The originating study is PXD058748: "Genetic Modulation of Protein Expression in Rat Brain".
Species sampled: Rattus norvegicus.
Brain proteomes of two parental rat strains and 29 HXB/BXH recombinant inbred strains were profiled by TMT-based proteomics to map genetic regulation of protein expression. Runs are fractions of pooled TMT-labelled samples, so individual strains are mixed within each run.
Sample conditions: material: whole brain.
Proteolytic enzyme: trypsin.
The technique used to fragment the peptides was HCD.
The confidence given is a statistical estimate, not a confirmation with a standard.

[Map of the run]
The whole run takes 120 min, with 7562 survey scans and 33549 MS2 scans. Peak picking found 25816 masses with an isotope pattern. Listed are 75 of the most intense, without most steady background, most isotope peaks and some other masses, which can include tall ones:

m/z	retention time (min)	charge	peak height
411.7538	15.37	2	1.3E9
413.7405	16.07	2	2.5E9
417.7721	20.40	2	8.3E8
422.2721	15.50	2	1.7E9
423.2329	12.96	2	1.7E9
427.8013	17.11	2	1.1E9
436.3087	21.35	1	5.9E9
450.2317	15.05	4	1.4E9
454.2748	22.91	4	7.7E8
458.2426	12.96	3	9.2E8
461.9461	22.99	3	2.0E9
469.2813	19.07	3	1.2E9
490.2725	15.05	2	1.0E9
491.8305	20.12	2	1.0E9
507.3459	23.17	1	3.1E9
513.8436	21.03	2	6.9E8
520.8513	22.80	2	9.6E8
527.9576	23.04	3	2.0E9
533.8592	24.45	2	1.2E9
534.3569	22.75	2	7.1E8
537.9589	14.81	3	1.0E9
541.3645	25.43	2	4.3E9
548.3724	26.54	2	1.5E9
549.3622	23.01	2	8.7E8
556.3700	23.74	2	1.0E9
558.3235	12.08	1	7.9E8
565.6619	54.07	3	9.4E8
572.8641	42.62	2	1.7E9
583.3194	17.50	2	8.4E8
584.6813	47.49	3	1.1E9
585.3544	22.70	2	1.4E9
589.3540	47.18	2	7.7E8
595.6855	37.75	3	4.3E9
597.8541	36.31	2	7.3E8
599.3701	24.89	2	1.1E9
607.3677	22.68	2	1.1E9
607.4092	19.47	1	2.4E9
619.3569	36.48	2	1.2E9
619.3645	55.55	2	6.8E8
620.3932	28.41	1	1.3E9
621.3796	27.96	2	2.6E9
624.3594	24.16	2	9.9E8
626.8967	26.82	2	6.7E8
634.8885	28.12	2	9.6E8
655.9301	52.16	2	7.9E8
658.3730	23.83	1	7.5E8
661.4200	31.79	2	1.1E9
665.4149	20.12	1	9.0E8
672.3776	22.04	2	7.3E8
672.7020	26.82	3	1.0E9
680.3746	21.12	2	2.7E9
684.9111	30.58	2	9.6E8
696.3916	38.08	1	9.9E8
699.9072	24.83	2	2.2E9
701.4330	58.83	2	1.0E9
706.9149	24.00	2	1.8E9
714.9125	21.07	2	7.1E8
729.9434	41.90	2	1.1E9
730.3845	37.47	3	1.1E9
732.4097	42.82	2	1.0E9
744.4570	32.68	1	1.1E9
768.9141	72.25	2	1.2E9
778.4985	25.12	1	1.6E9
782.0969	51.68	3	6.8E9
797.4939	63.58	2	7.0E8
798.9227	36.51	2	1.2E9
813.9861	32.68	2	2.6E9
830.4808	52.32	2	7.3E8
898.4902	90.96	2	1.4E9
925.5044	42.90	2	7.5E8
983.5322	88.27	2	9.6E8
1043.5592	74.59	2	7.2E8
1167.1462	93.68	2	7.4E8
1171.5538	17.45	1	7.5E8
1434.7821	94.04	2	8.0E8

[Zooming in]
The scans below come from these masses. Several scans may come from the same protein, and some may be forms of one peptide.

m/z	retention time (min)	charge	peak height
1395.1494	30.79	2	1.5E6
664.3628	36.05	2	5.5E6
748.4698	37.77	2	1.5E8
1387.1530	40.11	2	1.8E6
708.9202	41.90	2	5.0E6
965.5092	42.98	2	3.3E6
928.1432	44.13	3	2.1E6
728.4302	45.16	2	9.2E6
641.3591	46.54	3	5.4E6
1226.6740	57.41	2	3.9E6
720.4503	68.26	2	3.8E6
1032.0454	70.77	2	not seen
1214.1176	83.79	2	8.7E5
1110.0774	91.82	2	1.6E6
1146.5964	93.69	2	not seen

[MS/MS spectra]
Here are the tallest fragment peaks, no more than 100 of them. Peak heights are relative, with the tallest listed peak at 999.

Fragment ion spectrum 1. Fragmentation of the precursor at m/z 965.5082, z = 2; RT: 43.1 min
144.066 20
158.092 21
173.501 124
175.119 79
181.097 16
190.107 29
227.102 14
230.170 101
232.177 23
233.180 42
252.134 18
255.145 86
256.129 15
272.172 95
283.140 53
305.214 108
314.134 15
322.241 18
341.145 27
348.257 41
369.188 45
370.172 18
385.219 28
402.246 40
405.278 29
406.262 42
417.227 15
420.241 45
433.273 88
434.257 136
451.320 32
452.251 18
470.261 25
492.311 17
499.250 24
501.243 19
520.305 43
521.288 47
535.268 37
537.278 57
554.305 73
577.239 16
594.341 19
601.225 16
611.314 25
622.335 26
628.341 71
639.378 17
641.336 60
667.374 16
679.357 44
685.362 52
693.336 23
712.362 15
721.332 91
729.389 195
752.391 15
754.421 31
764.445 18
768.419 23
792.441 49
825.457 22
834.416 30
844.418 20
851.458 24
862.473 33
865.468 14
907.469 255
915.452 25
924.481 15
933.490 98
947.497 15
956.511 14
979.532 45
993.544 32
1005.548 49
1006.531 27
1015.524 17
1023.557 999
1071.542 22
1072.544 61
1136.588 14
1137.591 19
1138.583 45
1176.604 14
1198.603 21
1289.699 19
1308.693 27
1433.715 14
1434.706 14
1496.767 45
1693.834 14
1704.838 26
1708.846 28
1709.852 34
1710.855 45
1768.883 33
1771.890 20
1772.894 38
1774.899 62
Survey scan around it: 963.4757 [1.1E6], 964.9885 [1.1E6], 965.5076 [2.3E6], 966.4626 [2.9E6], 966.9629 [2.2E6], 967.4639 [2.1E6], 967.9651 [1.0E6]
Ion assignments: 175.119 [y1+], 272.172 [y2+], 554.305 [y5+], 641.336 [y6+], 754.421 [y7+], 825.457 [y8+], 1023.557 [y10+], 1138.583 [y11+], 1308.693 [y13+], 1496.767 [y15+], 434.257 [b1+], 521.288 [b2+], 622.335 [b3+], 679.357 [b4+], 792.441 [b5+], 907.469 [b6+], 1176.604 [b9+], 1289.699 [b10+], 158.092 [y1-NH3+], 255.145 [y2-NH3+], 369.188 [y3-NH3+], 537.278 [y5-NH3+], 1005.548 [y10-H2O+], 1006.531 [y10-NH3+], 406.262 [a1+], 594.341 [a3+], 764.445 [a5+], 956.511 [precursor-H2O++], 256.129 [internal SPA], 283.140 [internal PAN], 314.134 [internal DPT], 370.172 [internal SPAN], 470.261 [internal PTALS], 305.214 [whole tag]
Sequences that fit:
* [TMTpro]-ESTGLDPTALSPANPR - very likely
Protein: Membrane-associated phosphatidylinositol transfer protein 3 (Pitpnm3, M0RDK4)
Likely interfering peptide: [TMTpro]-QSFTM[Oxidation]VADTPENLR, 2+, precursor 964.99. Ions: 402.246 [y3+], 520.305 [b2+], 628.341 [y5+], 667.374 [b3+], 729.389 [y6+], 768.419 [b4+], 844.418 [y7+], 915.452 [b5+]

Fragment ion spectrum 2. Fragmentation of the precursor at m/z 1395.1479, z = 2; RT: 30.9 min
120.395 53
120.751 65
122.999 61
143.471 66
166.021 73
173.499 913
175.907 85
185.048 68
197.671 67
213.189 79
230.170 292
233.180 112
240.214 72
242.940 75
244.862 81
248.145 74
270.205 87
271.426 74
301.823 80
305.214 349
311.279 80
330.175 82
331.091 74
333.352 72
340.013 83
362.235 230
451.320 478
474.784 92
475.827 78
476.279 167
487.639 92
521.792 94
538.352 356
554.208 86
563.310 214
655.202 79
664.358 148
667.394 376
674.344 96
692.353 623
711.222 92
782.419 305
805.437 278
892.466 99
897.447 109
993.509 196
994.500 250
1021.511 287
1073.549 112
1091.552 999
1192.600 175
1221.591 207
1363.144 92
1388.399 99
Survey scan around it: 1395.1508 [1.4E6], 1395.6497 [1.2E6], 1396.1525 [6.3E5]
Ion assignments: 451.320 [y1+], 538.352 [y2+], 667.394 [y3+], 782.419 [y4+], 897.447 [y5+], 994.500 [y6+], 1091.552 [y7+], 1192.600 [y8+], 362.235 [b1+], 476.279 [b2+], 563.310 [b3+], 692.353 [b4+], 805.437 [b5+], 892.466 [b6+], 1021.511 [b7+], 1221.591 [b9+], 1073.549 [y7-H2O+], 674.344 [b4-H2O+], 664.358 [a4+], 1363.144 [precursor-CH4SO++], 554.208 [internal PPDDE], 305.214 [whole tag]
Sequences that fit:
* [TMTpro]-GNSELSEAENM[Oxidation]DTPPDDESK[TMTpro] - near certain
Protein: Interleukin enhancer-binding factor 3 (Ilf3, Q9JIL3)

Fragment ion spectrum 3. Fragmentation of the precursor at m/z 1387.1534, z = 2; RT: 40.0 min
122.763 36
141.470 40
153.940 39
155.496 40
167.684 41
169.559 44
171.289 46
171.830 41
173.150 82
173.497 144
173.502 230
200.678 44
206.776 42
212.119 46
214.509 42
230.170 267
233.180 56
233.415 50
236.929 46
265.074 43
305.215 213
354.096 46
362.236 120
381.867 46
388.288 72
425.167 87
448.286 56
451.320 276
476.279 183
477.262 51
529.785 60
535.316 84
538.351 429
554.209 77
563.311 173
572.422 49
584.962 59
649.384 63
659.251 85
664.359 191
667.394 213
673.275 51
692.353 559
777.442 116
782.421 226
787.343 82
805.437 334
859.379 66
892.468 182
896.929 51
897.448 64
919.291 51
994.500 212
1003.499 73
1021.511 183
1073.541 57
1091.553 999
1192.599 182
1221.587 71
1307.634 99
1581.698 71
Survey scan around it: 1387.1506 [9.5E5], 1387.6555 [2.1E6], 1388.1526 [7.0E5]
Against scan 2, this peptide measures about 15.99 Da lighter. Recurring here: that scan's y1+, y2+, y3+, y4+, y5+, y6+, y7+ and y8+.
Ion assignments: 451.320 [y1+], 538.351 [y2+], 667.394 [y3+], 782.421 [y4+], 897.448 [y5+], 994.500 [y6+], 1091.553 [y7+], 1192.599 [y8+], 1307.634 [y9+], 362.236 [b1+], 476.279 [b2+], 563.311 [b3+], 692.353 [b4+], 805.437 [b5+], 892.468 [b6+], 1021.511 [b7+], 1221.587 [b9+], 1581.698 [b12+], 649.384 [y3-H2O+], 1073.541 [y7-H2O+], 1003.499 [b7-H2O+], 448.286 [a2+], 535.316 [a3+], 664.359 [a4+], 777.442 [a5+], 425.167 [internal PPDD], 554.209 [internal PPDDE], 305.215 [whole tag]
Sequences that fit:
* [TMTpro]-GNSELSEAENMDTPPDDESK[TMTpro] - near certain
Protein: Interleukin enhancer-binding factor 3 (Ilf3, Q9JIL3)

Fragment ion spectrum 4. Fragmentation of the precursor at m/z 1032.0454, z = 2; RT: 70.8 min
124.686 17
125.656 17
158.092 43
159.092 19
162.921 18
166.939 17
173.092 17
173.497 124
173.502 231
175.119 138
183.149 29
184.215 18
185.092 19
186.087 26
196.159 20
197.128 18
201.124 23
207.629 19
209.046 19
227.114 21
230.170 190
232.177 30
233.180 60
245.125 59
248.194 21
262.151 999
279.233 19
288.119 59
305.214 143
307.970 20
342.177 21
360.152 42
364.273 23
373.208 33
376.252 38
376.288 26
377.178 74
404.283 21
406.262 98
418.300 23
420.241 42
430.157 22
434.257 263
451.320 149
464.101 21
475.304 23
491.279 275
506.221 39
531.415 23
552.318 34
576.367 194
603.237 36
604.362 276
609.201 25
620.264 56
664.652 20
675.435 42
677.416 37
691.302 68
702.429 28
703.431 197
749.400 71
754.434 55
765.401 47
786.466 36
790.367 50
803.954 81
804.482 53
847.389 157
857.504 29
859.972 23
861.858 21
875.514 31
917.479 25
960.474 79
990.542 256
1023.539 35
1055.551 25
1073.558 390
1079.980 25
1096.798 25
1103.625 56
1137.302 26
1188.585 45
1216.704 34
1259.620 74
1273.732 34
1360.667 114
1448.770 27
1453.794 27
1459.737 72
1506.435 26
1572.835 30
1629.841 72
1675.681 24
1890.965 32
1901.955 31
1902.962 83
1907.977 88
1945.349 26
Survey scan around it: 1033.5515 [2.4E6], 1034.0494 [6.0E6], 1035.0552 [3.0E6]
Ion assignments: 175.119 [y1+], 262.151 [y2+], 377.178 [y3+], 506.221 [y4+], 620.264 [y5+], 691.302 [y6+], 790.367 [y7+], 847.389 [y8+], 960.474 [y9+], 1073.558 [y10+], 1188.585 [y11+], 1259.620 [y12+], 1360.667 [y13+], 1459.737 [y14+], 1572.835 [y15+], 1629.841 [y16+], 434.257 [b1+], 491.279 [b2+], 604.362 [b3+], 703.431 [b4+], 804.482 [b5+], 875.514 [b6+], 990.542 [b7+], 1103.625 [b8+], 1216.704 [b9+], 1273.732 [b10+], 158.092 [y1-NH3+], 245.125 [y2-NH3+], 360.152 [y3-NH3+], 603.237 [y5-NH3+], 1055.551 [y10-H2O+], 786.466 [b5-H2O+], 857.504 [b6-H2O+], 406.262 [a1+], 576.367 [a3+], 675.435 [a4+], 1023.539 [precursor-NH3++], 173.092 [internal TA], 186.087 [internal AN], 201.124 [internal VT], 288.119 [internal TAD], 342.177 [internal GVAN], 430.157 [internal ANED], 305.214 [whole tag]
Sequences that fit:
* [TMTpro]-EGIVTADIIGVANEDSR - near certain
Protein: Teneurin transmembrane protein 1 (Tenm1, A0ABK0LR19)

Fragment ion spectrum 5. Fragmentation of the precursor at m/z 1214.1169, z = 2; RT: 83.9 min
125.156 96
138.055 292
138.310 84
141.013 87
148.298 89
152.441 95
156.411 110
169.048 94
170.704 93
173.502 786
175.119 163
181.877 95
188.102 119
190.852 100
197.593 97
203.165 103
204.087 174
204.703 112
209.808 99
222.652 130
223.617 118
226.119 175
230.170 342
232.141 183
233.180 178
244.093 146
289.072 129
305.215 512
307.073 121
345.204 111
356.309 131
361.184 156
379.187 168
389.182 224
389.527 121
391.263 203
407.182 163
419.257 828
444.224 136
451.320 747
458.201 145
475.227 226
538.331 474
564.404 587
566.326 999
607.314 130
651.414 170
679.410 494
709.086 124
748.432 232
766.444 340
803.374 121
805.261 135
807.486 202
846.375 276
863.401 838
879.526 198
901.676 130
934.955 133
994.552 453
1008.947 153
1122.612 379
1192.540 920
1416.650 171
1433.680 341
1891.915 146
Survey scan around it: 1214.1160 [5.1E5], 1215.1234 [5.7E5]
Ion assignments: 175.119 [y1+], 232.141 [y2+], 361.184 [y3+], 475.227 [y4+], 863.401 [y7+], 1192.540 [y10+], 1433.680 [y12+], 419.257 [b1+], 566.326 [b2+], 679.410 [b3+], 766.444 [b4+], 879.526 [b5+], 994.552 [b6+], 1122.612 [b7+], 458.201 [y4-NH3+], 846.375 [y7-NH3+], 1416.650 [y12-NH3+], 748.432 [b4-H2O+], 391.263 [a1+], 538.331 [a2+], 651.414 [a3+], 226.119 [internal PQ], 244.093 [internal DQ], 389.182 [internal PQY], 305.215 [whole tag]
Sequences that fit:
* [TMTpro]-NFISLDQLPMTPQYNEGR - near certain
Protein: Teneurin transmembrane protein 1 (Tenm1, A0ABK0LR19)

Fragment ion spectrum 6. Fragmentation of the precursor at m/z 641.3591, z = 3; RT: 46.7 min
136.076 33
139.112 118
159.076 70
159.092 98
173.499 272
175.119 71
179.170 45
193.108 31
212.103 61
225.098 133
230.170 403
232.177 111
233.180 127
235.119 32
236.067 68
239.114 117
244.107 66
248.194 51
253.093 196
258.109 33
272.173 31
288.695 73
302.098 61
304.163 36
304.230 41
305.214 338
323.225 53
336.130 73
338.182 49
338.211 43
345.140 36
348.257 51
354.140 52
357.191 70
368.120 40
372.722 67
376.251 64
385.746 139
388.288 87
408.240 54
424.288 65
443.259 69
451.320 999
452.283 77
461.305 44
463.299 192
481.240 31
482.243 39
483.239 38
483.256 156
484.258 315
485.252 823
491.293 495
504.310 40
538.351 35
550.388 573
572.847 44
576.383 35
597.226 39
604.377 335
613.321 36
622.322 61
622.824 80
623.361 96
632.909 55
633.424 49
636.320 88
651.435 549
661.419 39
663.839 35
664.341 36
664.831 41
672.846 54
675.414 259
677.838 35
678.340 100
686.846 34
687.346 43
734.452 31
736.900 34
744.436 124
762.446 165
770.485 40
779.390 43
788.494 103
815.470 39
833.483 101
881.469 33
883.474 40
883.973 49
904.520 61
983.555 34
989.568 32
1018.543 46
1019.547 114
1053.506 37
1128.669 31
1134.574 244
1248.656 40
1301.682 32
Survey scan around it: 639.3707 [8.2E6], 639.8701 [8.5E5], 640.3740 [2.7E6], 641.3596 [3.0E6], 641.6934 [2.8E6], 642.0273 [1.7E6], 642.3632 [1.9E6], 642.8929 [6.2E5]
Ion assignments: 451.320 [y1+], 550.388 [y2+], 651.435 [y3+], 788.494 [y4+], 1018.543 [y6+], 491.293 [b1+], 604.377 [b2+], 675.414 [b3+], 762.446 [b4+], 833.483 [b5+], 904.520 [b6+], 1019.547 [b7+], 1134.574 [b8+], 636.320 [b9++], 686.846 [b10++], 633.424 [y3-H2O+], 770.485 [y4-H2O+], 385.746 [y4-H2O++], 443.259 [y5-H2O++], 744.436 [b4-H2O+], 815.470 [b5-H2O+], 677.838 [b10-H2O++], 463.299 [a1+], 576.383 [a2+], 734.452 [a4+], 159.076 [internal AS], 225.098 [internal DH-CO], 239.114 [internal HT], 253.093 [internal DH], 258.109 [internal AAD], 302.098 [internal ADD], 336.130 [internal DHT-H2O], 338.182 [internal HTV], 345.140 [internal SAAD], 354.140 [internal DHT], 368.120 [internal DDH], 159.092 [immonium W], 305.214 [whole tag], 687.346 [b10++ iso1]
Sequences that fit:
* [TMTpro]-WLASAADDHTVK[TMTpro] - near certain
Protein: Katanin p80 WD40 repeat-containing subunit B1 (Katnb1, A0A0G2JX20)

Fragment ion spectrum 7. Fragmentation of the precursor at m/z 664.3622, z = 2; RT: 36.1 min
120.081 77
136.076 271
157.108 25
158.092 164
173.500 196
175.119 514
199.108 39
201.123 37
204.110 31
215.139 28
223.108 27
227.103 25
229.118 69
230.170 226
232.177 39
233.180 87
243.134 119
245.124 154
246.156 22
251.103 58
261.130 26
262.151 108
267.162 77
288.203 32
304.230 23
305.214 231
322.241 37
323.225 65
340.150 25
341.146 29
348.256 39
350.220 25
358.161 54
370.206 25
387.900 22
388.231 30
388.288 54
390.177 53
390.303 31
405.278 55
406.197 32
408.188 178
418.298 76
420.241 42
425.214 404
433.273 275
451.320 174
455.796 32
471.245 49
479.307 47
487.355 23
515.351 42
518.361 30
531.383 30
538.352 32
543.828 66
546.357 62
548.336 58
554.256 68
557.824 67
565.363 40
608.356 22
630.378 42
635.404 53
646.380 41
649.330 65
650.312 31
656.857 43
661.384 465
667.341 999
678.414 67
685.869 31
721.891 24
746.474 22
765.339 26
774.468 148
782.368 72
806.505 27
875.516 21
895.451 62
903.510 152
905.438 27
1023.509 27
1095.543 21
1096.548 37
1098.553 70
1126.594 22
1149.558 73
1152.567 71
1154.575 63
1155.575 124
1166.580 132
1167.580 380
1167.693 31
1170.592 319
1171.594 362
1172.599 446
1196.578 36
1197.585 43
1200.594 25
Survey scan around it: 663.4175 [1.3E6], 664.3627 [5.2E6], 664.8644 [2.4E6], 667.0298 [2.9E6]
Ion assignments: 175.119 [y1+], 262.151 [y2+], 425.214 [y3+], 554.256 [y4+], 667.341 [y5+], 782.368 [y6+], 895.451 [y7+], 433.273 [b1+], 546.357 [b2+], 661.384 [b3+], 774.468 [b4+], 903.510 [b5+], 157.108 [y1-H2O+], 158.092 [y1-NH3+], 245.124 [y2-NH3+], 408.188 [y3-NH3+], 649.330 [y5-H2O+], 650.312 [y5-NH3+], 765.339 [y6-NH3+], 405.278 [a1+], 518.361 [a2+], 746.474 [a4+], 875.516 [a5+], 201.123 [internal LD-CO], 215.139 [internal LE-CO], 223.108 [internal YS-CO], 229.118 [internal LD], 243.134 [internal LE], 251.103 [internal YS], 340.150 [internal DLE-H2O], 358.161 [internal DLE], 406.197 [internal LEY], 471.245 [internal LDLE], 136.076 [immonium Y], 305.214 [whole tag]
Sequences that fit:
* [TMTpro]-QLDLEYSR - near certain
Protein: Evolutionarily conserved signaling intermediate in Toll pathway, mitochondrial (Ecsit, Q5XIC2)

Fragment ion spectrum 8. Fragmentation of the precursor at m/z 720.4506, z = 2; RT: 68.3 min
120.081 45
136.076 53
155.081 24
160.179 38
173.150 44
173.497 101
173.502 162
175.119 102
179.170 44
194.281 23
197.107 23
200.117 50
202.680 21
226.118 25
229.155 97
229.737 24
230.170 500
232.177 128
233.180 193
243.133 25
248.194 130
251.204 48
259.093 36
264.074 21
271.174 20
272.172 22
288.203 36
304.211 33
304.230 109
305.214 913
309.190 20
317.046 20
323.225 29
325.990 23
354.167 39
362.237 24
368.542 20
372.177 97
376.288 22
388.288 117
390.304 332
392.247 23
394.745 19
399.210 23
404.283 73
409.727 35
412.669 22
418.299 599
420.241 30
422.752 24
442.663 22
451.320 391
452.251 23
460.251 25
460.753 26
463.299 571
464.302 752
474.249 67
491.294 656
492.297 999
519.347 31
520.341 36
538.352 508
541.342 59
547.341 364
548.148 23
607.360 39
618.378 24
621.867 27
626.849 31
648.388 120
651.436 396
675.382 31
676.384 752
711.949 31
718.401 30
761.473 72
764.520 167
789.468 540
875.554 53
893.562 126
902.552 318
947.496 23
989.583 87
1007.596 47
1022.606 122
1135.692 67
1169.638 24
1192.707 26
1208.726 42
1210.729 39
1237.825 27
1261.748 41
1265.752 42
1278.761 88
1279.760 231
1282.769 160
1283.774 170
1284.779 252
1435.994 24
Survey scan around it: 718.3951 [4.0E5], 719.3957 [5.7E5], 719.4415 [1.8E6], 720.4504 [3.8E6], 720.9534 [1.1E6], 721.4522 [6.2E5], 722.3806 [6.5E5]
Ion assignments: 451.320 [y1+], 538.352 [y2+], 651.436 [y3+], 764.520 [y4+], 893.562 [y5+], 1022.606 [y6+], 418.299 [b1+], 547.341 [b2+], 676.384 [b3+], 789.468 [b4+], 902.552 [b5+], 989.583 [b6+], 520.341 [y2-H2O+], 875.554 [y5-H2O+], 390.304 [a1+], 519.347 [a2+], 648.388 [a3+], 761.473 [a4+], 354.167 [internal EEI-H2O], 372.177 [internal EEI], 305.214 [whole tag]
Sequences that fit:
* [TMTpro]-IEEILSK[TMTpro] - near certain
Protein: Huntingtin interacting protein 1 (Hip1, A0ABK0LGQ7)

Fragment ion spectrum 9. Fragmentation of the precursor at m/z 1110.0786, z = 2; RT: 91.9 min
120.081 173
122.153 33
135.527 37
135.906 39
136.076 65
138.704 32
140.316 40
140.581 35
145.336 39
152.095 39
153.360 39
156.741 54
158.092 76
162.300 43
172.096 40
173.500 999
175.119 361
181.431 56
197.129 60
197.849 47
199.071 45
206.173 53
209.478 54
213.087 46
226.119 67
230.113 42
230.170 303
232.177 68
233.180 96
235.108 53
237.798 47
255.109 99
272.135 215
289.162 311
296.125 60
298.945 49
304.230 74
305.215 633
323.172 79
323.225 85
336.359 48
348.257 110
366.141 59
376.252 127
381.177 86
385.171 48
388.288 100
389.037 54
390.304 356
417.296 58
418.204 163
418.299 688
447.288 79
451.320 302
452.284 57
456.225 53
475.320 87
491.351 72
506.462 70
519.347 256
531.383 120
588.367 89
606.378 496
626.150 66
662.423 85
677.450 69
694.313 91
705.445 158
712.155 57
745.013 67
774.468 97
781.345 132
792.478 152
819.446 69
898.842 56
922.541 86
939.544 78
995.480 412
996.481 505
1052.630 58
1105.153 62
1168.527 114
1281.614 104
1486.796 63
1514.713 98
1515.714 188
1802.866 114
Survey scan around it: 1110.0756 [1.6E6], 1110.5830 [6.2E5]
Ion assignments: 175.119 [y1+], 289.162 [y2+], 418.204 [y3+], 694.313 [y5+], 781.345 [y6+], 995.480 [y8+], 1514.713 [y13+], 418.299 [b1+], 519.347 [b2+], 606.378 [b3+], 705.445 [b4+], 792.478 [b5+], 939.544 [b6+], 1052.630 [b7+], 158.092 [y1-NH3+], 272.135 [y2-NH3+], 588.367 [b3-H2O+], 774.468 [b5-H2O+], 390.304 [a1+], 491.351 [a2+], 677.450 [a4+], 120.081 [immonium F], 305.215 [whole tag], 996.481 [y8+ iso1]
Sequences that fit:
* [TMTpro]-LTSVSFLGDTLSFEENR - near certain
Protein: Adhesion G-protein coupled receptor G1 (Adgrg1, Q8K3V3)

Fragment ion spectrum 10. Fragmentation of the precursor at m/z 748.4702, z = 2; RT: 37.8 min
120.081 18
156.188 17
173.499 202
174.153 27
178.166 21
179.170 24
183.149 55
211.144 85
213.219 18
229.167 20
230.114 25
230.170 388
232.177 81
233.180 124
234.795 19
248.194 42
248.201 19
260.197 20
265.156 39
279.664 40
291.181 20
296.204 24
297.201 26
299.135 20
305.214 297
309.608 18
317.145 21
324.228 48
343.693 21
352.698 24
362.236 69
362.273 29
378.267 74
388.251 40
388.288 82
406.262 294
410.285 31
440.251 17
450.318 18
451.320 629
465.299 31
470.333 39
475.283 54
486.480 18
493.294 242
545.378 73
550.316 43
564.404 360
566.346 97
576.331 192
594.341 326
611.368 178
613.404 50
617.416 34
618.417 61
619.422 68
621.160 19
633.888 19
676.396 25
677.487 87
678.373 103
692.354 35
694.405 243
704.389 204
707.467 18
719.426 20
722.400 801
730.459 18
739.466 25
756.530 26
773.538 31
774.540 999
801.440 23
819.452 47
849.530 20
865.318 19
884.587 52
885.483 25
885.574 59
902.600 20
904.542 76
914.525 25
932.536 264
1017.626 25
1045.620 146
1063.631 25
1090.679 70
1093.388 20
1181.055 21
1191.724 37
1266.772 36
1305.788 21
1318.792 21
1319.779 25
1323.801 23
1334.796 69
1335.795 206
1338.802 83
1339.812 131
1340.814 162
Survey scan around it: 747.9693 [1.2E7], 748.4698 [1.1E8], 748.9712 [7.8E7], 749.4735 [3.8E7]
Ion assignments: 451.320 [y1+], 564.404 [y2+], 677.487 [y3+], 774.540 [y4+], 902.600 [y5+], 1090.679 [y7+], 406.262 [b1+], 493.294 [b2+], 594.341 [b3+], 722.400 [b4+], 819.452 [b5+], 932.536 [b6+], 1045.620 [b7+], 756.530 [y4-H2O+], 885.574 [y5-NH3+], 475.283 [b2-H2O+], 576.331 [b3-H2O+], 704.389 [b4-H2O+], 801.440 [b5-H2O+], 914.525 [b6-H2O+], 378.267 [a1+], 465.299 [a2+], 566.346 [a3+], 694.405 [a4+], 904.542 [a6+], 1017.626 [a7+], 739.466 [precursor-H2O++], 183.149 [internal PL-CO], 211.144 [internal PL], 230.114 [internal TQ], 299.135 [internal STQ-H2O], 317.145 [internal STQ], 324.228 [internal PLL], 440.251 [internal TQPL], 305.214 [whole tag]
Sequences that fit:
* [TMTpro]-TSTQPLLK[TMTpro] - near certain
Protein: Solute carrier family 12 member 2 (Slc12a2, E9PTX9)

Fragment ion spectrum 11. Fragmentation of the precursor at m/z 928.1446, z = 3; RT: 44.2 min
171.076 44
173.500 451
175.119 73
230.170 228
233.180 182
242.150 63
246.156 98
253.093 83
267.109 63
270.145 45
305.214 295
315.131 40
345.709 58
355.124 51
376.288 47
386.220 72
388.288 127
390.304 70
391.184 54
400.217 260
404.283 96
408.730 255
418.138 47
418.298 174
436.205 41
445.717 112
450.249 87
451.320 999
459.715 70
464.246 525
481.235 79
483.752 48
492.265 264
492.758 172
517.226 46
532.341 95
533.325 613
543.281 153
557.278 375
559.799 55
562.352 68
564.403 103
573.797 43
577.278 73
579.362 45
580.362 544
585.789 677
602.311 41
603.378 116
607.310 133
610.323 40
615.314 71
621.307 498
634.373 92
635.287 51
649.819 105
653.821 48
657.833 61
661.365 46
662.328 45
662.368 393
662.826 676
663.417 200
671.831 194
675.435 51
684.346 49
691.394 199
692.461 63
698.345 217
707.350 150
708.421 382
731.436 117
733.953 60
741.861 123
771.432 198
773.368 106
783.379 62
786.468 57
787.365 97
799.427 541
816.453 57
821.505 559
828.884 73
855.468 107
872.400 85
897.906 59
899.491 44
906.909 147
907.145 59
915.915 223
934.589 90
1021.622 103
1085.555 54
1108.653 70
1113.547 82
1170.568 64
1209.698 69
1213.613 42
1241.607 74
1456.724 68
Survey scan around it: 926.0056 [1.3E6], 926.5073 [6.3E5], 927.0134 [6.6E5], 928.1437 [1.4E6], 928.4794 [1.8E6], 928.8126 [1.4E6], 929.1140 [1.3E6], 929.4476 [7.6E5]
Ion assignments: 451.320 [y1+], 580.362 [y2+], 708.421 [y3+], 821.505 [y4+], 934.589 [y5+], 1021.622 [y6+], 1108.653 [y7+], 1209.698 [y8+], 418.298 [b1+], 533.325 [b2+], 662.368 [b3+], 799.427 [b4+], 400.217 [b4++], 464.246 [b5++], 492.758 [b6++], 1113.547 [b7+], 557.278 [b7++], 1170.568 [b8+], 585.789 [b8++], 1241.607 [b9+], 621.307 [b9++], 671.831 [b10++], 707.350 [b11++], 787.365 [b12++], 562.352 [y2-H2O+], 691.394 [y3-NH3+], 345.709 [y3-H2O++], 483.752 [b6-H2O++], 577.278 [b8-NH3++], 662.826 [b10-H2O++], 698.345 [b11-H2O++], 828.884 [b13-H2O++], 872.400 [b14-H2O++], 915.915 [b15-H2O++], 390.304 [a1+], 634.373 [a3+], 771.432 [a4+], 1085.555 [a7+], 1213.613 [a9+], 242.150 [internal LQ], 267.109 [internal EH], 315.131 [internal QGE], 305.214 [whole tag]
Sequences that fit:
* [TMTpro]-LDEHQGEGATAC[Carbamidomethyl]TSSILQEK[TMTpro] - near certain
Protein: Membrane-associated phosphatidylinositol transfer protein 3 (Pitpnm3, M0RDK4)

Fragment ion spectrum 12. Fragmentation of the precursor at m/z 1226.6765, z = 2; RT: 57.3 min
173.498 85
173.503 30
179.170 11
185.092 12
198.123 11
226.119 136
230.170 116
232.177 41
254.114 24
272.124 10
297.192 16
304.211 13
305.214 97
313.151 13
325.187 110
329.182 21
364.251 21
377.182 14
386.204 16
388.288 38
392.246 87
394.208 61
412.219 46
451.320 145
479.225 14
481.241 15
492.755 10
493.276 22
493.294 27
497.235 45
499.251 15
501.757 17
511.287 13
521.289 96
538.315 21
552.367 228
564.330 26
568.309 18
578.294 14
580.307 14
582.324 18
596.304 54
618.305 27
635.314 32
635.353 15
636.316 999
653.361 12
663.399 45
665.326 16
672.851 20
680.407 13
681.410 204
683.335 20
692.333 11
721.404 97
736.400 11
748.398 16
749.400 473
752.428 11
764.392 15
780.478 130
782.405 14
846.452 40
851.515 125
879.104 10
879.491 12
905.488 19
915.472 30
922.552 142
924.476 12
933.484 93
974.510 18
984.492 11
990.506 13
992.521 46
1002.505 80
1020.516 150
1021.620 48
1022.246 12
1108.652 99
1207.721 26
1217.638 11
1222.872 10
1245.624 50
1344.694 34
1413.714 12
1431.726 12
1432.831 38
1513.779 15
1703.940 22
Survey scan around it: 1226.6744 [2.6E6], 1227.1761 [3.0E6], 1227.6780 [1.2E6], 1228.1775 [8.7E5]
Ion assignments: 451.320 [y1+], 552.367 [y2+], 681.410 [y3+], 780.478 [y4+], 851.515 [y5+], 922.552 [y6+], 1021.620 [y7+], 1108.652 [y8+], 1207.721 [y9+], 1432.831 [y11+], 1703.940 [y14+], 392.246 [b1+], 521.289 [b2+], 636.316 [b3+], 749.400 [b4+], 846.452 [b5+], 933.484 [b6+], 1020.516 [b7+], 1245.624 [b9+], 1344.694 [b10+], 1431.726 [b11+], 663.399 [y3-H2O+], 618.305 [b3-H2O+], 915.472 [b6-H2O+], 1002.505 [b7-H2O+], 1413.714 [b11-H2O+], 1513.779 [b12-NH3+], 364.251 [a1+], 493.294 [a2+], 721.404 [a4+], 905.488 [a6+], 992.521 [a7+], 1217.638 [a9+], 185.092 [internal PS], 198.123 [internal PQ-CO], 226.119 [internal PQ], 254.114 [internal PSS-H2O], 272.124 [internal PSS], 313.151 [internal SPQ], 325.187 [internal PQV], 329.182 [internal SVAA], 412.219 [internal SPQV], 497.235 [internal PSSPQ], 511.287 [internal PQVSV], 582.324 [internal PQVSVA], 596.304 [internal PSSPQV], 305.214 [whole tag]
Sequences that fit:
* [TMTpro]-SEDLPSSPQVSVAAVETK[TMTpro] - near certain
Protein: TP53-binding protein 1 (Tp53bp1, F1M842)

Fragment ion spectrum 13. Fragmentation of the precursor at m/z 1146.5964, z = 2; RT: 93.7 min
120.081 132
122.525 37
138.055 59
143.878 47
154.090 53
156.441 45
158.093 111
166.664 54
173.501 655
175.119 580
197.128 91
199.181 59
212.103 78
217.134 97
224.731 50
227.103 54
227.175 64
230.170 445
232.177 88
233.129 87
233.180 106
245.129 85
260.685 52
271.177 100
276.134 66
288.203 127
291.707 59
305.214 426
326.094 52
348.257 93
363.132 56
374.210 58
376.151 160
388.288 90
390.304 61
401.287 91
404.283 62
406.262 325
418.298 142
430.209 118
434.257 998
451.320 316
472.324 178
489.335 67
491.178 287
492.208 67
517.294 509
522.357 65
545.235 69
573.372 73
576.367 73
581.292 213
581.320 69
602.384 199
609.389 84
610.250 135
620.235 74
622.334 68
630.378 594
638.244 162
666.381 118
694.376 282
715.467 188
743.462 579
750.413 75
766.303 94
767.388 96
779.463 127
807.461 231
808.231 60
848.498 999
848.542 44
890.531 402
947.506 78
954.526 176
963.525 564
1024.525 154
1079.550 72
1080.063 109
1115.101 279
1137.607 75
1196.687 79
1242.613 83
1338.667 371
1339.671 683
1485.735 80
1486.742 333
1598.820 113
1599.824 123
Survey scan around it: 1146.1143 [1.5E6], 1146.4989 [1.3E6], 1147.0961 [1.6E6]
Ion assignments: 175.119 [y1+], 288.203 [y2+], 401.287 [y3+], 472.324 [y4+], 573.372 [y5+], 848.498 [y7+], 963.525 [y8+], 1338.667 [y11+], 1485.735 [y12+], 1598.820 [y13+], 434.257 [b1+], 581.292 [b2+], 694.376 [b3+], 807.461 [b4+], 954.526 [b5+], 158.093 [y1-NH3+], 271.177 [y2-NH3+], 517.294 [b2-CH4SO+], 630.378 [b3-CH4SO+], 743.462 [b4-CH4SO+], 890.531 [b5-CH4SO+], 406.262 [a1+], 666.381 [a3+], 779.463 [a4+], 374.210 [internal M[Oxidation]LL], 376.151 [internal PYD], 491.178 [internal PYDD], 492.208 [internal DFQT], 638.244 [internal PYDDF], 766.303 [internal PYDDFQ], 120.081 [immonium F], 305.214 [whole tag], 1599.824 [y13+ iso1]
Sequences that fit:
* [TMTpro]-EM[Oxidation]LLFPYDDFQTAILR - near certain
Protein: Dedicator of cytokinesis 9 (Dock9, F1LSM8)

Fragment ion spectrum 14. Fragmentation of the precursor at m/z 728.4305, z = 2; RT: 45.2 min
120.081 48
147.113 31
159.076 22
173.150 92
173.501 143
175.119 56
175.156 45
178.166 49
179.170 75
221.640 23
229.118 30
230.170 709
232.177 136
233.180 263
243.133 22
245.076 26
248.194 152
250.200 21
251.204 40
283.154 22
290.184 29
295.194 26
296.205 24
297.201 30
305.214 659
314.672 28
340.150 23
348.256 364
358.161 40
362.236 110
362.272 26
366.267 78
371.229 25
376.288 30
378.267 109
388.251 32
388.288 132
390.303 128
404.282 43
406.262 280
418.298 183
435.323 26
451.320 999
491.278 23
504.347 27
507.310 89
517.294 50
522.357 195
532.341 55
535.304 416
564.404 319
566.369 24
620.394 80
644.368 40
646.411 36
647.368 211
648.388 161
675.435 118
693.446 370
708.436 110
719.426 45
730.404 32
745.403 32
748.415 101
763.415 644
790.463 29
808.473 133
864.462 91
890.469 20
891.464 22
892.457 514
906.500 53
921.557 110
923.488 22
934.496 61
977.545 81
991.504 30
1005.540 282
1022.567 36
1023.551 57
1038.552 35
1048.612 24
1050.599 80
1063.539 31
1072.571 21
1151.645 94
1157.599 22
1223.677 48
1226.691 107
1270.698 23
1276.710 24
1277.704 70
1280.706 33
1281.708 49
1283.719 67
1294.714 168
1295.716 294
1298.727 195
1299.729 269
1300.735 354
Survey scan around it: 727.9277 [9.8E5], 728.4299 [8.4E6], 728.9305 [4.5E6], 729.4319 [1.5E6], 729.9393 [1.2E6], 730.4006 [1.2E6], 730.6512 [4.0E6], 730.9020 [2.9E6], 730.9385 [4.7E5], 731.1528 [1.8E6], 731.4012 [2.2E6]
Ion assignments: 451.320 [y1+], 564.404 [y2+], 693.446 [y3+], 808.473 [y4+], 921.557 [y5+], 1050.599 [y6+], 406.262 [b1+], 535.304 [b2+], 648.388 [b3+], 763.415 [b4+], 892.457 [b5+], 1005.540 [b6+], 675.435 [y3-H2O+], 790.463 [y4-H2O+], 517.294 [b2-H2O+], 745.403 [b4-H2O+], 378.267 [a1+], 507.310 [a2+], 620.394 [a3+], 864.462 [a5+], 977.545 [a6+], 719.426 [precursor-H2O++], 340.150 [internal ELD-H2O], 358.161 [internal ELD], 305.214 [whole tag]
Sequences that fit:
* [TMTpro]-TELDELK[TMTpro] - near certain
Protein: Huntingtin interacting protein 1 (Hip1, A0ABK0LGQ7)

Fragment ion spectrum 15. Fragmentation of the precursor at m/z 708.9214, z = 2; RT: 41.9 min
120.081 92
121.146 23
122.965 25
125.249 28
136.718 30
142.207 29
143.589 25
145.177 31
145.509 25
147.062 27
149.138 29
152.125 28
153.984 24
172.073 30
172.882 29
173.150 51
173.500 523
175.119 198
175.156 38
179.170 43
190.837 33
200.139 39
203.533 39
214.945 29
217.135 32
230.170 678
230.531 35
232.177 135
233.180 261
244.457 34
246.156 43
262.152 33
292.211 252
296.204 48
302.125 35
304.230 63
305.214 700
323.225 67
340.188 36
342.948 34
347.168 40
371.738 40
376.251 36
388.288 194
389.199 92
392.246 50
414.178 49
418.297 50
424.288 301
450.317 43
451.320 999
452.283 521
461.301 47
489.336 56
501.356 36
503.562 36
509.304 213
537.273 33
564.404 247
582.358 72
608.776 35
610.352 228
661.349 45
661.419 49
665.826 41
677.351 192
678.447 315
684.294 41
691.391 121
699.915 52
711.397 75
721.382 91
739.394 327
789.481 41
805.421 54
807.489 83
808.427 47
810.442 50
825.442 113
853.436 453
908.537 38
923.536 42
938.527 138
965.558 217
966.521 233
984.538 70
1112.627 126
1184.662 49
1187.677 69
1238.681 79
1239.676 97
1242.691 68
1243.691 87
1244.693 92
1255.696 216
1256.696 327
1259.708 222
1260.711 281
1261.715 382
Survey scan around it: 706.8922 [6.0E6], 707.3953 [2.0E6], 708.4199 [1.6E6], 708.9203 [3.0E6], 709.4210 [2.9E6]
Ion assignments: 451.320 [y1+], 564.404 [y2+], 678.447 [y3+], 807.489 [y4+], 908.537 [y5+], 965.558 [y6+], 452.283 [b1+], 509.304 [b2+], 610.352 [b3+], 739.394 [b4+], 853.436 [b5+], 966.521 [b6+], 661.419 [y3-NH3+], 789.481 [y4-H2O+], 721.382 [b4-H2O+], 424.288 [a1+], 582.358 [a3+], 711.397 [a4+], 825.442 [a5+], 938.527 [a6+], 699.915 [precursor-H2O++], 120.081 [immonium F], 305.214 [whole tag]
Sequences that fit:
* [TMTpro]-FGTENIK[TMTpro] - likely
* [TMTpro]-FGTENLK[TMTpro] - long shot
The I/L forms fit the peaks equally well.
Protein: a variant or close relative of Dedicator of cytokinesis 9 (Dock9, F1LSM8)

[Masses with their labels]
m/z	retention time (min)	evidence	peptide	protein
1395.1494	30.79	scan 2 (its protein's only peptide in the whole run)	[TMTpro]-GNSELSEAENM[Oxidation]DTPPDDESK[TMTpro]	Ilf3 (rests on one peptide)
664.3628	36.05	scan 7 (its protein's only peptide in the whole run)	[TMTpro]-QLDLEYSR	Ecsit (rests on one peptide)
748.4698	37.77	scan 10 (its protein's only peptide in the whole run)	[TMTpro]-TSTQPLLK[TMTpro]	Slc12a2 (rests on one peptide)
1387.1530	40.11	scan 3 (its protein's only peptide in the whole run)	[TMTpro]-GNSELSEAENMDTPPDDESK[TMTpro]	Ilf3 (rests on one peptide)
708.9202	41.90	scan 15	[TMTpro]-FGTENIK[TMTpro] (I or L uncertain)	a variant or close relative of Dock9
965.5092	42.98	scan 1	[TMTpro]-ESTGLDPTALSPANPR	Pitpnm3
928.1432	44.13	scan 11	[TMTpro]-LDEHQGEGATAC[Carbamidomethyl]TSSILQEK[TMTpro]	Pitpnm3
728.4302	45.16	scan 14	[TMTpro]-TELDELK[TMTpro]	Hip1
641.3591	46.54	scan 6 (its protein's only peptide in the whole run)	[TMTpro]-WLASAADDHTVK[TMTpro]	Katnb1 (rests on one peptide)
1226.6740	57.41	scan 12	[TMTpro]-SEDLPSSPQVSVAAVETK[TMTpro]	Tp53bp1
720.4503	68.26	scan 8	[TMTpro]-IEEILSK[TMTpro]	Hip1
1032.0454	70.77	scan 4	[TMTpro]-EGIVTADIIGVANEDSR	Tenm1
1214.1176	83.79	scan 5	[TMTpro]-NFISLDQLPMTPQYNEGR	Tenm1
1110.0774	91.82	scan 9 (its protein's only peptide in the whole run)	[TMTpro]-LTSVSFLGDTLSFEENR	Adgrg1 (rests on one peptide)
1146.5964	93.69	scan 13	[TMTpro]-EM[Oxidation]LLFPYDDFQTAILR	Dock9

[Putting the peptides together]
- Scans 1 and 11: 2 peptides of Membrane-associated phosphatidylinositol transfer protein 3 (Pitpnm3, M0RDK4). These scans cover residues 71-90 and 602-617 of its 974 residues.
- Scans 4 and 5: 2 peptides of Teneurin transmembrane protein 1 (Tenm1, A0ABK0LR19). These scans cover residues 2524-2541 and 2568-2584 of its 2761 residues.
- Scans 8 and 14: 2 peptides of Huntingtin interacting protein 1 (Hip1, A0ABK0LGQ7). These scans cover residues 446-452 and 813-819 of its 1049 residues.
- Scans 13 and 15: 2 peptides of Dedicator of cytokinesis 9 (Dock9, F1LSM8) or of its close relatives.